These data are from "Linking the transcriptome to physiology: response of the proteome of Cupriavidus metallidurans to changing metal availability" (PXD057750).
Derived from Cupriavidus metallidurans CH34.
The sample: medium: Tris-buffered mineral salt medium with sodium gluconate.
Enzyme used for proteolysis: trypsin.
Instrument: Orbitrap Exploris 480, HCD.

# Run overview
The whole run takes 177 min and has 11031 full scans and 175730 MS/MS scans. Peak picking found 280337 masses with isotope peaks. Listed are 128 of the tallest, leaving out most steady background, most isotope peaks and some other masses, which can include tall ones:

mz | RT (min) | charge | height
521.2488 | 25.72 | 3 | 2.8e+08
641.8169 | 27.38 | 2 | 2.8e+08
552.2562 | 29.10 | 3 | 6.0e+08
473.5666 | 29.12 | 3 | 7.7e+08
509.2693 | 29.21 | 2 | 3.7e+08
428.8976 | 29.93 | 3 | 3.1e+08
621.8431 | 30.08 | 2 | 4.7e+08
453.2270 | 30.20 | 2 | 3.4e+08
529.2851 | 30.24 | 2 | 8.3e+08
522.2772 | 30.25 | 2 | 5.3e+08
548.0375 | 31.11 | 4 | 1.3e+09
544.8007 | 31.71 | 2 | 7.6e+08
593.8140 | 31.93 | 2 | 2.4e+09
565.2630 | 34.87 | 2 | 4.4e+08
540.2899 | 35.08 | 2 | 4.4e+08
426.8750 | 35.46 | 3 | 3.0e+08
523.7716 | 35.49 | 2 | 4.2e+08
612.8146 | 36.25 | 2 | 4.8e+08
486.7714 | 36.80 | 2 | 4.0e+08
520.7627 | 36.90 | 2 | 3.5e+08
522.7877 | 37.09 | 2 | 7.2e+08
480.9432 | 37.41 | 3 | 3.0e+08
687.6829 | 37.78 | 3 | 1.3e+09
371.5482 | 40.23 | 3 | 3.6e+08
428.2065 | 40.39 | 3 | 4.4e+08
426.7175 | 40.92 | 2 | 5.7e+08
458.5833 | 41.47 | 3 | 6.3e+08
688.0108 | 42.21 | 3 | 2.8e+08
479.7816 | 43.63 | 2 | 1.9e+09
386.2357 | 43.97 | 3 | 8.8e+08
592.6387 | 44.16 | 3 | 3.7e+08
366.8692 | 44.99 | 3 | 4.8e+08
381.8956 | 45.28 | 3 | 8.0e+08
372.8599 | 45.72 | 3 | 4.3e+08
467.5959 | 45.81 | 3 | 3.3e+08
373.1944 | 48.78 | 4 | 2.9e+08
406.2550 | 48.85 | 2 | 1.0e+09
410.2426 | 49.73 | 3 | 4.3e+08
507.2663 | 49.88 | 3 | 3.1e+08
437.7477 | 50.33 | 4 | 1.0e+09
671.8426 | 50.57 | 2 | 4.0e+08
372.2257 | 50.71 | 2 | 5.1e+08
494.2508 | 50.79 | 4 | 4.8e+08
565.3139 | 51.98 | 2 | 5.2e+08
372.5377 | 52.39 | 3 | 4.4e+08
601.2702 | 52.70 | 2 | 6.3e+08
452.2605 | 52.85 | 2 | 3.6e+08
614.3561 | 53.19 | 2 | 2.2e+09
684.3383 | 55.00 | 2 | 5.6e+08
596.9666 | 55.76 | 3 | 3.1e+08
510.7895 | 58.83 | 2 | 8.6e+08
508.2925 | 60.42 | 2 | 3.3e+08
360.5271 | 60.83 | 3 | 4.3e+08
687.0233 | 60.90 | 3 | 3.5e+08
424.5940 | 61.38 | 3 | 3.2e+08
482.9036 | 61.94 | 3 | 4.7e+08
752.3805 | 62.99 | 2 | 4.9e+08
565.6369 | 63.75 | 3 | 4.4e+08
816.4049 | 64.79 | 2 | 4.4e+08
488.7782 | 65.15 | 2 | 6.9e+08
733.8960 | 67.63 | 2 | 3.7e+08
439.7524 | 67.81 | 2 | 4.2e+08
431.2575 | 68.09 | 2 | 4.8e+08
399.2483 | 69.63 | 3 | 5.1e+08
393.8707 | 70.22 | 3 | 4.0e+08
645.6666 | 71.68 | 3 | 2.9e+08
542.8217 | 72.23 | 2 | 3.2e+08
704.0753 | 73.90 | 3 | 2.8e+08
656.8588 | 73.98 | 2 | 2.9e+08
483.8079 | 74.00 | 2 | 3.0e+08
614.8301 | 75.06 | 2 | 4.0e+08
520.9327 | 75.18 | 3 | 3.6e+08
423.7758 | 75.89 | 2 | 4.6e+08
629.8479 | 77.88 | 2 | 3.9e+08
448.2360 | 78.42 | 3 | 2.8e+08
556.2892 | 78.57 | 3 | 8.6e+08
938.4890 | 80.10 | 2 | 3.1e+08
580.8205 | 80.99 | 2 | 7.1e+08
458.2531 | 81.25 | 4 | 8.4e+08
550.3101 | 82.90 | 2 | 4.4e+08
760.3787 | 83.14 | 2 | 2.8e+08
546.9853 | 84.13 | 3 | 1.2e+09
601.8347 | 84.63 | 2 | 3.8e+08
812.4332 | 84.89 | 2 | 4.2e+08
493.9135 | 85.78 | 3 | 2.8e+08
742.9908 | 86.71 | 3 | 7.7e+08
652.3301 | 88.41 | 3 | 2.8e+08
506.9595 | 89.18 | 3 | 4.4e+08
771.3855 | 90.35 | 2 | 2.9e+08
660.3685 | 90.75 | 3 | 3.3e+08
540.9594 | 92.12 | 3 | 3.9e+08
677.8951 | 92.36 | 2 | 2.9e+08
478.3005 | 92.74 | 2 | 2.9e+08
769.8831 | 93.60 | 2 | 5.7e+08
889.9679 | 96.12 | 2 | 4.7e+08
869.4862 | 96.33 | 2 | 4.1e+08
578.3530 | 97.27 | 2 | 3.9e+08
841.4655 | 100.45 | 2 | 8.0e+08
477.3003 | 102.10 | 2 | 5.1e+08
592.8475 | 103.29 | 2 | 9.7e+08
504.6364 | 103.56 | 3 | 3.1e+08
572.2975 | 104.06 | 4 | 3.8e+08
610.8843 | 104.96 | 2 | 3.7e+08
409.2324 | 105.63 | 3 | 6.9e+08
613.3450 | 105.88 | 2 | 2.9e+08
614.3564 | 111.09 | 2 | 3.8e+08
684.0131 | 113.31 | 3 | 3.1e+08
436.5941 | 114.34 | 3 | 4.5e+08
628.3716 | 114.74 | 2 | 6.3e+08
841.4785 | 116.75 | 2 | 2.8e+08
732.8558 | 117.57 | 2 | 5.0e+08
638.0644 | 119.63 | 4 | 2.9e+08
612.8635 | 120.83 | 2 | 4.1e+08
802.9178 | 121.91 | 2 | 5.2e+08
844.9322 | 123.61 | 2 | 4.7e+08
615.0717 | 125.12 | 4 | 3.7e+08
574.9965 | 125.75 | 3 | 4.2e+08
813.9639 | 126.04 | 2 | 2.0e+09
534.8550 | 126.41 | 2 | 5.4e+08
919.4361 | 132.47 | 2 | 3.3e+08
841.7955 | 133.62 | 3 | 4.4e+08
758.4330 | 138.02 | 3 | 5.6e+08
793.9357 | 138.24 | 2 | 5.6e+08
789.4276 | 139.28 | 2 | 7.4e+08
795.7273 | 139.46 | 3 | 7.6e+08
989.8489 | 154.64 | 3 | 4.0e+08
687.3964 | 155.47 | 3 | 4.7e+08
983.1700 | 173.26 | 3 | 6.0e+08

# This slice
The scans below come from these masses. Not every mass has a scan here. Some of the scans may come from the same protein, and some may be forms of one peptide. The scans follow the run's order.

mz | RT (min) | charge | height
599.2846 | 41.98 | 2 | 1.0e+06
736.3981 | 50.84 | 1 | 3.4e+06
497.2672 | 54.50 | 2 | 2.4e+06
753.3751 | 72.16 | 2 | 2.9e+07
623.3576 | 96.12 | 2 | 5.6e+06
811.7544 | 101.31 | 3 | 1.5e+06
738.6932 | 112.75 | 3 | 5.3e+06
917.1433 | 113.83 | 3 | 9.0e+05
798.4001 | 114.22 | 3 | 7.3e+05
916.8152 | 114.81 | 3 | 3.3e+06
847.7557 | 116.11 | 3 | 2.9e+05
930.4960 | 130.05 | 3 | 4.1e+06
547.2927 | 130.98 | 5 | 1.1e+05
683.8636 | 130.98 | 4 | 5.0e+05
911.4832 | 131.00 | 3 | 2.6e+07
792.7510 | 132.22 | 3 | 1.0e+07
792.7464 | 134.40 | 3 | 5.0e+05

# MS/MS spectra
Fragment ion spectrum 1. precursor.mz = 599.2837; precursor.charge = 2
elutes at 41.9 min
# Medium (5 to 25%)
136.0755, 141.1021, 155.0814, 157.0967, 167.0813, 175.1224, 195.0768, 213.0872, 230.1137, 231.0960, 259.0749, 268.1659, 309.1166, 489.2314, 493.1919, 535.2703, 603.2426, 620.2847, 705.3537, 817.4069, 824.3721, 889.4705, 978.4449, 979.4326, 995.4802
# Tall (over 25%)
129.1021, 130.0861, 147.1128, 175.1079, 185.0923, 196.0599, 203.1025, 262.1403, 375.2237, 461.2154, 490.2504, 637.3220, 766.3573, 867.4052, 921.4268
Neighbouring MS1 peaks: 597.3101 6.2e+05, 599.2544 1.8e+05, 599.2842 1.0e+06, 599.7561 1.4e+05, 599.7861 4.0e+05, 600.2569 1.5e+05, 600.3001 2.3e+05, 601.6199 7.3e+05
Peptide call: TTQTEFDIDK - firm, 99%
Source protein: Periplasmic L-asparaginase II (ansB, Q1LN10)
Marked peaks: {"y1-NH3": 130.0861, "y1-H2O": 129.1021, "y7": 867.4052, "a2": 175.1079, "y2": 262.1403, "b2-H2O": 185.0923, "y1": 147.1128, "y3": 375.2237, "b2": 203.1025, "y5": 637.3220, "y4": 490.2504, "y6": 766.3573, "y8-NH3": 978.4449, "int TE-H2O": 213.0872, "y8-H2O^2": 489.2314, "int TQ": 230.1137, "int TE": 231.0960, "y8": 995.4802, "y5-NH3": 620.2847, "int TEFD": 493.1919}

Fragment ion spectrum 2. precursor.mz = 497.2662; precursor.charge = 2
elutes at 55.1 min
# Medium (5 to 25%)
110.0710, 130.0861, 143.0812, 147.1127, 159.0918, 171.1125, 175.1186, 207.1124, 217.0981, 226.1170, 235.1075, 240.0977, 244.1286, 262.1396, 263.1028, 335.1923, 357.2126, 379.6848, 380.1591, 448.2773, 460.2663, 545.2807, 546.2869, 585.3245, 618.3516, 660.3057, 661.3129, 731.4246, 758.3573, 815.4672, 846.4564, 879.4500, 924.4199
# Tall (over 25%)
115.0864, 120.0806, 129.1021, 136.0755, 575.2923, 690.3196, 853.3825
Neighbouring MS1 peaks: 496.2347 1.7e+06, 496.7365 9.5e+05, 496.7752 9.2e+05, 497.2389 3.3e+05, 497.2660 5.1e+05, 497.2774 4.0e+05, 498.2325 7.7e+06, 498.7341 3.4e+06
Peptide call: FDIDKIDK - good, 85%
Source protein: Periplasmic L-asparaginase II (ansB, Q1LN10)
Marked peaks: {"Imm-F": 120.0806, "y1-H2O": 129.1021, "y1": 147.1127, "a2": 235.1075, "y1-NH3": 130.0861, "y7": 846.4564, "y2-H2O": 244.1286, "b2": 263.1028, "y6": 731.4246, "y5": 618.3516, "y3-H2O": 357.2126, "y2": 262.1396}

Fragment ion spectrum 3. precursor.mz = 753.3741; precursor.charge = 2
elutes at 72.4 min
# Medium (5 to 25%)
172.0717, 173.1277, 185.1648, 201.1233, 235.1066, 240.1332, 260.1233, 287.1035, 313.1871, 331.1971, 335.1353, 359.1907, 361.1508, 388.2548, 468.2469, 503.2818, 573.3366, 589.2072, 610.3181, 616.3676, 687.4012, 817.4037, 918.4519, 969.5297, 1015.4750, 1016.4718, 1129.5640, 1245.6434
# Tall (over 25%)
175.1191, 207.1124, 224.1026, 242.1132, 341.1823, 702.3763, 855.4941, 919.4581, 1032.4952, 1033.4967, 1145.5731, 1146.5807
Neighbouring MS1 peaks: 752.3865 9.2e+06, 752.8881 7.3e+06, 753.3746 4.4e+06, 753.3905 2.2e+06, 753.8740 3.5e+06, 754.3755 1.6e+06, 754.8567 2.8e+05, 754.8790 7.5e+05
Peptide call: AYGNMNPAAIDAAVK - firm, 99%
Source protein: Periplasmic L-asparaginase II (ansB, Q1LN10)
Marked peaks: {"y9": 855.4941, "a2": 207.1124, "y10": 969.5297, "y5": 503.2818, "y4": 388.2548, "b2": 235.1066, "int PAAID": 468.2469, "y6": 616.3676, "y7": 687.4012, "int YGN": 335.1353, "int PAA": 240.1332}

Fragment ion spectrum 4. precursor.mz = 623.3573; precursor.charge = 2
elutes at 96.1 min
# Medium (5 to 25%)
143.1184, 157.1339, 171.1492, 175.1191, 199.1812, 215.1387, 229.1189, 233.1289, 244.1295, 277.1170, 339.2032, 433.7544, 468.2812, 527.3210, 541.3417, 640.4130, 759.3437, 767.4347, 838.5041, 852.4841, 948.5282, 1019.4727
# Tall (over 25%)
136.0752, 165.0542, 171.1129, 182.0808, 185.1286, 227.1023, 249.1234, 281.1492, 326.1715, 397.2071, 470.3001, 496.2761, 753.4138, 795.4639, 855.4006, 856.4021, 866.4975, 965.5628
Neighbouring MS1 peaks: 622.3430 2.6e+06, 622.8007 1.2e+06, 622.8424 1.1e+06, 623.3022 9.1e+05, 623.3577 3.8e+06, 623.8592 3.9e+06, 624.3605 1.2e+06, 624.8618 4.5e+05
Peptide call: IDKLPEVAVVY - firm, 99%
Source protein: Periplasmic L-asparaginase II (ansB, Q1LN10)
Marked peaks: {"b8": 866.4975, "y1": 182.0808, "y2": 281.1492, "Imm-Y": 136.0752, "int PEVA": 397.2071, "b4": 470.3001, "int PEV": 326.1715, "int PEVAV": 496.2761, "b9": 965.5628, "int PE": 227.1023, "int VA": 171.1129, "b7": 795.4639, "b3-H2O": 339.2032, "int DK": 244.1295, "a8": 838.5041, "b9-NH3": 948.5282, "int VA-CO": 143.1184, "b8^2": 433.7544, "b2": 229.1189, "int KLPE": 468.2812}

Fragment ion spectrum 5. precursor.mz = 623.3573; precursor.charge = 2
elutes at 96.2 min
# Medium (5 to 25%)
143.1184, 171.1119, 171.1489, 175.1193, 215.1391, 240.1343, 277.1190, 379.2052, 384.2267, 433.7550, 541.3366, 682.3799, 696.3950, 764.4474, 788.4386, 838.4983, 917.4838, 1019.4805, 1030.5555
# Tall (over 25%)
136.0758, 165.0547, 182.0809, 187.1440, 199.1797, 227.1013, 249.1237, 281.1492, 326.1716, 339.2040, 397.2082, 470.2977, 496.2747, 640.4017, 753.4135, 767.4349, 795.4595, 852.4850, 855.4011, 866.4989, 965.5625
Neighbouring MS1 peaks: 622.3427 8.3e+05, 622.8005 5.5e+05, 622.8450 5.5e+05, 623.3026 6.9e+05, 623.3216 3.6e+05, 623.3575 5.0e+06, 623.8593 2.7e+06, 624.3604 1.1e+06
Same precursor as scan 4 and at about the same time. The peaks in common include that scan's b4, b7, b8, b8^2, b9, y1 and y2.
Peptide call: IDKLPEVAVVY - firm, 99%
Source protein: Periplasmic L-asparaginase II (ansB, Q1LN10)
Marked peaks: {"b8": 866.4989, "y1": 182.0809, "y2": 281.1492, "Imm-Y": 136.0758, "int PEVA": 397.2082, "int PEV": 326.1716, "int PEVAV": 496.2747, "b9": 965.5625, "b7": 795.4595, "b4": 470.2977, "b3-H2O": 339.2040, "b6": 696.3950, "b8^2": 433.7550, "a8": 838.4983}

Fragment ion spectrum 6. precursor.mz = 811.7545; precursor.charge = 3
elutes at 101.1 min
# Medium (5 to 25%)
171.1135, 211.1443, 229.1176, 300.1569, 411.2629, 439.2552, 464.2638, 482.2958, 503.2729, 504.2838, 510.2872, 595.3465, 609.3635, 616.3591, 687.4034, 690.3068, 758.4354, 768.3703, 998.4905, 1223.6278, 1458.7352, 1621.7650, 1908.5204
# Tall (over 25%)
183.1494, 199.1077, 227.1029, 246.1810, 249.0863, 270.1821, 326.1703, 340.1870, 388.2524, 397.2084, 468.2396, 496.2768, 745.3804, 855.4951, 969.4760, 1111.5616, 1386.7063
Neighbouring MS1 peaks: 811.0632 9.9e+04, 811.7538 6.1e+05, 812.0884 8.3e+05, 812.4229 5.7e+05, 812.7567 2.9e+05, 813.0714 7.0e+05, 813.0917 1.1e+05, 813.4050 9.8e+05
Peptide call: no peptide assigned

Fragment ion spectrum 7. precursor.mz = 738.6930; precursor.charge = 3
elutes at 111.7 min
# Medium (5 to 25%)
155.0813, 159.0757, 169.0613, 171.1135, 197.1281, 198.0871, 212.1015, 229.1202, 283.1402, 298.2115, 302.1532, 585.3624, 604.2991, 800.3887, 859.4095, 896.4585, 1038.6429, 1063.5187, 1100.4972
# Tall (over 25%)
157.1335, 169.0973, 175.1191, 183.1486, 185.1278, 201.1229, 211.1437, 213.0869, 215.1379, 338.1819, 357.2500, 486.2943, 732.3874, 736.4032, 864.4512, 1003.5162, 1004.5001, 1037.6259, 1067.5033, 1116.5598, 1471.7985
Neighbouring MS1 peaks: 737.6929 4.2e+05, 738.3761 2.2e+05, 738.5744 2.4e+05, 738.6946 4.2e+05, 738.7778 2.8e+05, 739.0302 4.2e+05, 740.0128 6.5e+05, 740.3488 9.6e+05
Peptide call: AIIFDATGN[Deamidated]GSVGDYM[Oxidation]VEPLK - good, 90%
Source protein: Periplasmic L-asparaginase II (ansB, Q1LN10)
Marked peaks: {"a2": 157.1335, "b2": 185.1278, "y3": 357.2500, "y9": 1067.5033, "b7": 732.3874, "y4": 486.2943, "y5": 585.3624, "b3": 298.2115, "y20-NH3^2": 1063.5187}

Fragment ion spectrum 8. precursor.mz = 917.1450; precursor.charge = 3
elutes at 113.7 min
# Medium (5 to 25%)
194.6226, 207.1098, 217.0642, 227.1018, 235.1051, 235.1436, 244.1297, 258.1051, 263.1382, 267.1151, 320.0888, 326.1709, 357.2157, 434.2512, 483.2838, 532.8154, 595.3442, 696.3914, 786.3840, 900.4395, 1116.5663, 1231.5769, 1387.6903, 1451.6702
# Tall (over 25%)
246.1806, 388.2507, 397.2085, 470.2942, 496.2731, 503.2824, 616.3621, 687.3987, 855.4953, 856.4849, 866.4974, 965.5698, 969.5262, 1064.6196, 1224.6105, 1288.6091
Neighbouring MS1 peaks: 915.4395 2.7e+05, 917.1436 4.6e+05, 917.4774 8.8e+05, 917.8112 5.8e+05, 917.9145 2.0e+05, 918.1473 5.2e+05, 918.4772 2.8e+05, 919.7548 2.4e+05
Compared with scan 3, the neutral mass is about 1243.68 Da heavier. Shared peaks include scan 3's y4, y5, y6, y7, y9 and y10.
Peptide call: IDKLPEVAVVYAYGN[Deamidated]M[Oxidation]NPAAIDAAVK - firm, 98%
Source protein: Periplasmic L-asparaginase II (ansB, Q1LN10)
Marked peaks: {"y9": 855.4953, "b9": 965.5698, "b8": 866.4974, "y10": 969.5262, "y13": 1288.6091, "y7": 687.3987, "b4": 470.2942, "y5": 503.2824, "b10": 1064.6196, "y6": 616.3621, "y13-CH4SO": 1224.6105, "int PEVA": 397.2085, "int PEVAV": 496.2731, "y4": 388.2507, "y2": 246.1806, "int VY": 263.1382, "int PEV": 326.1709, "int PEVAVV": 595.3442, "y14": 1451.6702, "b10^2": 532.8154, "y12": 1231.5769, "int VY-CO": 235.1436, "int GN[Deamidated]M[Oxidation]": 320.0888, "int YA-CO": 207.1098, "int DK": 244.1297, "y11": 1116.5663, "b3": 357.2157, "b6": 696.3914, "int PE": 227.1018, "b9^2": 483.2838, "int DAA": 258.1051, "int YA": 235.1051}

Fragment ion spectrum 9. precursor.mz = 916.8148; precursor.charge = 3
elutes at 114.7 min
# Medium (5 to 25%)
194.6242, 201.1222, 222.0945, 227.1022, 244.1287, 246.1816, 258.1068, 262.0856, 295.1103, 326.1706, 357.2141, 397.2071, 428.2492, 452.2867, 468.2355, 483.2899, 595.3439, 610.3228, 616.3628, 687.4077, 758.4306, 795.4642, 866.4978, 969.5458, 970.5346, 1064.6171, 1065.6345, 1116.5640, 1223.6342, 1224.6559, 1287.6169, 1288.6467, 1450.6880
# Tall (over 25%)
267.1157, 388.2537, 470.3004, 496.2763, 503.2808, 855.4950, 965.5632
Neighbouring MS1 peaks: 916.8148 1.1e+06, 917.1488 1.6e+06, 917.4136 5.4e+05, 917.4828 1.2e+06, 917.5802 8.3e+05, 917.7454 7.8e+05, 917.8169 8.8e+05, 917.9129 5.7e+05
Compared with scan 8, this peptide measures about 0.99 Da lighter. The peaks in common include scan 8's y2, y4, y5, y6, y7, y9, y10 and y11. Moved by the same mass: that scan's y13 to 1287.6169, y14 to 1450.6880.
Peptide call: IDKLPEVAVVYAYGNM[Oxidation]NPAAIDAAVK - firm, 99%
Source protein: Periplasmic L-asparaginase II (ansB, Q1LN10)
Marked peaks: {"y9": 855.4950, "b9": 965.5632, "b4": 470.3004, "y5": 503.2808, "y4": 388.2537, "int PEVAV": 496.2763, "b8": 866.4978, "y10": 969.5458, "int PEVA": 397.2071, "int PEV": 326.1706, "y7": 687.4077, "y6": 616.3628, "y13": 1287.6169, "y2": 246.1816, "y9^2": 428.2492, "int PE": 227.1022, "b4-H2O": 452.2867, "y8": 758.4306, "b9^2": 483.2899, "b3": 357.2141, "b10": 1064.6171, "y13-CH4SO": 1223.6342, "int PEVAVV": 595.3439, "int DK": 244.1287, "int DAA": 258.1068, "int NM[Oxidation]": 262.0856, "y14": 1450.6880, "b7": 795.4642, "a2": 201.1222, "y11": 1116.5640}

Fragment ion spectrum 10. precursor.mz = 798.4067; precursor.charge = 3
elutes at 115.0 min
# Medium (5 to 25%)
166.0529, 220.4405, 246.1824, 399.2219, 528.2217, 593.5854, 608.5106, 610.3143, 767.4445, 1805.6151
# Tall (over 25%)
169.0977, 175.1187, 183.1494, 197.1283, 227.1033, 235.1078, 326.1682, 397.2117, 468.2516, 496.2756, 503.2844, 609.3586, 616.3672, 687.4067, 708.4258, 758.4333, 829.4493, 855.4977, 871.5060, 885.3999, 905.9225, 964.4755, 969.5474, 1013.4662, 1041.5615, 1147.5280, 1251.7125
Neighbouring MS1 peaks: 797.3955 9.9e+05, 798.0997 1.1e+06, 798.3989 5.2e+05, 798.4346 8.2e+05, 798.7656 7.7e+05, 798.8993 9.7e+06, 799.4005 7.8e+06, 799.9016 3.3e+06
Against scan 8, the neutral mass is about 356.21 Da lighter. The peaks in common include scan 8's y2, y5, y6, y7, y9 and y10. Shifted by that mass: that scan's b9 to 609.3586 (b6 here).
Peptide call: LPEVAVVYAYGN[Deamidated]M[Oxidation]NPAAIDAAVK - good, 85%
Source protein: Periplasmic L-asparaginase II (ansB, Q1LN10)
Marked peaks: {"y9": 855.4977, "y10": 969.5474, "int PEVA": 397.2117, "a2": 183.1494, "int PEVAV": 496.2756, "b7": 708.4258, "y8": 758.4333, "y7": 687.4067, "y5": 503.2844, "y6": 616.3672, "b8": 871.5060, "b6": 609.3586, "y2": 246.1824}

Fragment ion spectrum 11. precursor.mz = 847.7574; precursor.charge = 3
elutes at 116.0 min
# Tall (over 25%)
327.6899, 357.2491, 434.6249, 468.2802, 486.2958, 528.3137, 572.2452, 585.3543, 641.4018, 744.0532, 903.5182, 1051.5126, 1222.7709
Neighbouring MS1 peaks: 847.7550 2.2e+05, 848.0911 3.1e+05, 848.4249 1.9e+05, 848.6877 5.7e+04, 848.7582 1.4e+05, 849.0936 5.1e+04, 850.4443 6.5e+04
Compared with scan 7, this peptide measures about 327.19 Da heavier. Shared peaks include scan 7's y3, y4 and y5.
Peptide call: SGAKAIIFDATGN[Deamidated]GSVGDYMVEPLK - good, 90%
Source protein: Periplasmic L-asparaginase II (ansB, Q1LN10)
Marked peaks: {"y3": 357.2491, "y9": 1051.5126, "b6": 528.3137, "b7": 641.4018, "y4-H2O": 468.2802, "y4": 486.2958, "y5": 585.3543}

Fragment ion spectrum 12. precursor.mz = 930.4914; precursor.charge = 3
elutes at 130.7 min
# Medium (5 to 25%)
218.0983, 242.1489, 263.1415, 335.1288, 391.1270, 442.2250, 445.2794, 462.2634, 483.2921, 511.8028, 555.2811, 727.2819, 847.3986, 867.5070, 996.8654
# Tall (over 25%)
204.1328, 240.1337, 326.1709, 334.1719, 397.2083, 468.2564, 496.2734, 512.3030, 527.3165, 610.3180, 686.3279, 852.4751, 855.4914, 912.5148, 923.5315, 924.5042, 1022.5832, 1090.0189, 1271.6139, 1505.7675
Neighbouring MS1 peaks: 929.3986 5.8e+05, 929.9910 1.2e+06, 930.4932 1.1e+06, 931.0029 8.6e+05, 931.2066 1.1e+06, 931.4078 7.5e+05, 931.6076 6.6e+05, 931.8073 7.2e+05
Peptide call: IDK[Carbamidomethyl]LPEVAVVYAYGNMNPAAIDAAVK - speculative, 25%; [Carbamidomethyl]-IDKLPEVAVVYAYGNMNPAAIDAAVK - speculative, 15%
The peaks do not settle the modification site.
Source protein: Periplasmic L-asparaginase II (ansB, Q1LN10), if the peptide is right
Marked peaks (best match): {"y9": 855.4914, "b3-NH3": 397.2083, "b8": 923.5315, "int PEV": 326.1709, "b9": 1022.5832, "int PAA": 240.1337, "b4": 527.3165, "int PEVAV": 496.2734, "y15": 1505.7675, "p-H2O^3": 924.5042, "b7": 852.4751, "b8^2": 462.2634, "b9^2": 511.8028, "int AAV": 242.1489}

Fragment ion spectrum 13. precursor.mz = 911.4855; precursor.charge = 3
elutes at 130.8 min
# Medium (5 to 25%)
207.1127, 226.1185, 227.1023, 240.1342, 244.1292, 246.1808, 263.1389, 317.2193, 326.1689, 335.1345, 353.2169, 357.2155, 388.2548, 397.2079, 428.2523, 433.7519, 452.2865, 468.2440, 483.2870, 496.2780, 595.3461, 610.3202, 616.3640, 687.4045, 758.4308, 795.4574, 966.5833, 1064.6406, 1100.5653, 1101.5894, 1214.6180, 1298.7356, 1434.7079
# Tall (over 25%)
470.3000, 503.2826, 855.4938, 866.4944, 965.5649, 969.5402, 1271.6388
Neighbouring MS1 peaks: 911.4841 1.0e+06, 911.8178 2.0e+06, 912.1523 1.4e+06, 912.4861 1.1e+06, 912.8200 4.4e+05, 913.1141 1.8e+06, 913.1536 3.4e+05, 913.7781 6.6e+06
Against scan 9, this peptide measures about 15.99 Da lighter. Recurring here: that scan's y4, y5, y6, y7, y8, y9, y9^2 and y10. Moved by the same mass: that scan's y11 to 1100.5653, y13 to 1271.6388, y14 to 1434.7079.
Peptide call: IDKLPEVAVVYAYGNMNPAAIDAAVK - firm, 99%
Source protein: Periplasmic L-asparaginase II (ansB, Q1LN10)
Marked peaks: {"y9": 855.4938, "y10": 969.5402, "b9": 965.5649, "b4": 470.3000, "b8": 866.4944, "y13": 1271.6388, "y5": 503.2826, "int PEVAV": 496.2780, "int PEV": 326.1689, "int PEVA": 397.2079, "int PE": 227.1023, "y6": 616.3640, "y7": 687.4045, "y4": 388.2548, "b10": 1064.6406, "y8": 758.4308, "int PAAID": 468.2440, "y11": 1100.5653, "b3": 357.2155, "y9^2": 428.2523, "int PEVAVV": 595.3461, "b9^2": 483.2870, "y14": 1434.7079, "int YGN": 335.1345, "b8^2": 433.7519, "b7": 795.4574, "int PAAI": 353.2169, "int DK": 244.1292, "y12": 1214.6180, "b12": 1298.7356, "y3": 317.2193, "int VY": 263.1389, "int PAA": 240.1342, "y2": 246.1808, "b4-H2O": 452.2865}

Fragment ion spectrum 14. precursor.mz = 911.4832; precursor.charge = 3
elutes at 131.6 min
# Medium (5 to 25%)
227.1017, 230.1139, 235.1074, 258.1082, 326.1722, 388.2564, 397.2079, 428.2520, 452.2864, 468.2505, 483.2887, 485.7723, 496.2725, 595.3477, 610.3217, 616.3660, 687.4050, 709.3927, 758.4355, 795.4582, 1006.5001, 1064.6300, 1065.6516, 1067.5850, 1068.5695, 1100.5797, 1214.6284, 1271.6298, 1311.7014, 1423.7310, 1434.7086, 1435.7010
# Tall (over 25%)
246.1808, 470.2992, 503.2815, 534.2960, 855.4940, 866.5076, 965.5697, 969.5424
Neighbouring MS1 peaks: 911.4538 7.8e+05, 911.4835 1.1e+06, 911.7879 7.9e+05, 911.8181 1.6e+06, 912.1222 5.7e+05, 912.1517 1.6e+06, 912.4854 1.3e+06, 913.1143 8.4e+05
The same precursor as scan 13. Recurring here: scan 13's y8, y9, y9^2, y10, y11, y12, y13 and y14.
Peptide call: IDKLPEVAVVYAYGNMNPAAIDAAVK - firm, 99%
Source protein: Periplasmic L-asparaginase II (ansB, Q1LN10)
Marked peaks: {"y9": 855.4940, "b8": 866.5076, "y10": 969.5424, "b4": 470.2992, "b9": 965.5697, "y2": 246.1808, "y5": 503.2815, "y4": 388.2564, "int PEV": 326.1722, "y13": 1271.6298, "y7": 687.4050, "b10": 1064.6300, "int PE": 227.1017, "y6": 616.3660, "int PEVA": 397.2079, "y8": 758.4355, "b4-H2O": 452.2864, "int DAA": 258.1082, "y11": 1100.5797, "int PEVAVV": 595.3477, "y14 M+1": 1435.7010, "y9^2": 428.2520, "b7": 795.4582, "b9^2": 483.2887, "y14": 1434.7086, "int YA": 235.1074, "y12": 1214.6284}

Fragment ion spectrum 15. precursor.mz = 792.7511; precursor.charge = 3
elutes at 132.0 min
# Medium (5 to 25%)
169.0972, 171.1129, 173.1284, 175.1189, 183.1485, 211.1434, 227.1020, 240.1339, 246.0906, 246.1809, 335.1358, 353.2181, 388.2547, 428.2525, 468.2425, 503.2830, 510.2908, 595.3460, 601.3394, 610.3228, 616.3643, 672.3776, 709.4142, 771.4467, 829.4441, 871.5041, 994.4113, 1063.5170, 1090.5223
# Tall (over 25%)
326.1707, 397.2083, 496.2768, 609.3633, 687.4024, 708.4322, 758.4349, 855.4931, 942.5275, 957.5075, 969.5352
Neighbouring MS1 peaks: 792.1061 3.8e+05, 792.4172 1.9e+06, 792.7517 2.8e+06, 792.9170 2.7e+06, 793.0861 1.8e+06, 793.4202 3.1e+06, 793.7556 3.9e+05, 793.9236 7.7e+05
Against scan 14, this peptide measures about 356.20 Da lighter. Shared peaks include scan 14's y4, y5, y6, y7, y8, y9, y9^2 and y10. Moved by the same mass: that scan's b9 to 609.3633 (b6 here), b10 to 708.4322 (b7 here).
Peptide call: LPEVAVVYAYGNMNPAAIDAAVK - firm, 99%
Source protein: Periplasmic L-asparaginase II (ansB, Q1LN10)
Marked peaks: {"y9": 855.4931, "y7": 687.4024, "int PEVAV": 496.2768, "int PEV": 326.1707, "b7": 708.4322, "b9": 942.5275, "int PEVA": 397.2083, "y10": 969.5352, "b6": 609.3633, "y8": 758.4349, "int PE": 227.1020, "int PAAID": 468.2425, "y9^2": 428.2525, "y5": 503.2830, "int PEVAVV": 595.3460, "y4": 388.2547, "b5": 510.2908, "int PAA": 240.1339, "int PA": 169.0972, "y6": 616.3643, "int YGN": 335.1358, "a2": 183.1485, "int NM": 246.0906, "b2": 211.1434, "int VA": 171.1129, "int PAAI": 353.2181, "y2": 246.1809}
Likely co-fragmented peptide: FHEGMGTAYLAQIGEVAGAALNR/3 at m/z 792.73, with y1 175.1189, y6 601.3394, y7 672.3776, y8 771.4467, y10 957.5075, b9 994.4113

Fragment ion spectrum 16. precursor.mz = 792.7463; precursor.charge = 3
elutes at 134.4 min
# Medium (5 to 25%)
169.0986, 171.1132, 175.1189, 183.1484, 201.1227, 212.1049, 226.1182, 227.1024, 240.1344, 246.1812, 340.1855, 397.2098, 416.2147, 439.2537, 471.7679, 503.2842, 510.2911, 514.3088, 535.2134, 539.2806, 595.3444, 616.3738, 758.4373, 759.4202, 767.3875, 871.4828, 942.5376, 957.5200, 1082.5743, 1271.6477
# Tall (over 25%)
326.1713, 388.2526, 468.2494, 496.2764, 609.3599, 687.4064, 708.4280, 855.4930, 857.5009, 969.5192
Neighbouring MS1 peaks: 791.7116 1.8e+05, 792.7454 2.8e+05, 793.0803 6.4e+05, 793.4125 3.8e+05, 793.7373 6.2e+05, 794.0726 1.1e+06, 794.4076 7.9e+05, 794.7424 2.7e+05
Same precursor as scan 15, but 2 min later. Shared peaks include that scan's y2, y4, y5, y6, y7, y8, y9 and y10.
Peptide call: LPEVAVVYAYGNMNPAAIDAAVK - firm, 99%
Source protein: Periplasmic L-asparaginase II (ansB, Q1LN10)
Marked peaks: {"y9": 855.4930, "b6": 609.3599, "y7": 687.4064, "int PEV": 326.1713, "y4": 388.2526, "y10": 969.5192, "b7": 708.4280, "int PEVAV": 496.2764, "int PEVA": 397.2098, "int PE": 227.1024, "int PAA": 240.1344, "int VA": 171.1132, "int PEVAVV": 595.3444, "int PA": 169.0986, "b5": 510.2911, "y5": 503.2842, "b8": 871.4828, "b3": 340.1855, "y6": 616.3738, "y13": 1271.6477, "y8": 758.4373, "y2": 246.1812, "b9": 942.5376, "int NP": 212.1049, "y11-H2O": 1082.5743, "a2": 183.1484, "b4": 439.2537, "int PAAIDA": 539.2806}

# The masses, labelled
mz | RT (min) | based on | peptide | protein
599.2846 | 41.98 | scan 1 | TTQTEFDIDK | ansB
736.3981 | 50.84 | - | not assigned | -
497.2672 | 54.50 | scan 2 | FDIDKIDK | ansB
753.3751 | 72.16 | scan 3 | AYGNMNPAAIDAAVK | ansB
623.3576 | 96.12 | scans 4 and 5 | IDKLPEVAVVY | ansB
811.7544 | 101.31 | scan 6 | not assigned | -
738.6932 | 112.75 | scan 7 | AIIFDATGN[Deamidated]GSVGDYM[Oxidation]VEPLK | ansB
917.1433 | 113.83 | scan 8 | IDKLPEVAVVYAYGN[Deamidated]M[Oxidation]NPAAIDAAVK | ansB
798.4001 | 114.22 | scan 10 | LPEVAVVYAYGN[Deamidated]M[Oxidation]NPAAIDAAVK | ansB
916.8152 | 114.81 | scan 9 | IDKLPEVAVVYAYGNM[Oxidation]NPAAIDAAVK | ansB
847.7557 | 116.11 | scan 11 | SGAKAIIFDATGN[Deamidated]GSVGDYMVEPLK | ansB
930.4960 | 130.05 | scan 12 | IDK[Carbamidomethyl]LPEVAVVYAYGNMNPAAIDAAVK (only a guess) | ansB, if the peptide is right
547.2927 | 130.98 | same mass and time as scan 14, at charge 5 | IDKLPEVAVVYAYGNMNPAAIDAAVK | ansB
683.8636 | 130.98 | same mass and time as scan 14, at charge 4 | IDKLPEVAVVYAYGNMNPAAIDAAVK | ansB
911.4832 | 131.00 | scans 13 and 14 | IDKLPEVAVVYAYGNMNPAAIDAAVK | ansB
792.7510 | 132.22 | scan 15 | LPEVAVVYAYGNMNPAAIDAAVK | ansB
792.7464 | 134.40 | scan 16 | LPEVAVVYAYGNMNPAAIDAAVK | ansB

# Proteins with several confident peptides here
- Scans 1, 2, 3, 4, 5, 7, 8, 9, 10, 11, 13, 14, 15 and 16: 8 peptides of Periplasmic L-asparaginase II (ansB, Q1LN10). These scans cover residues 247-307 of its 375 residues. Scan 12 may belong here too.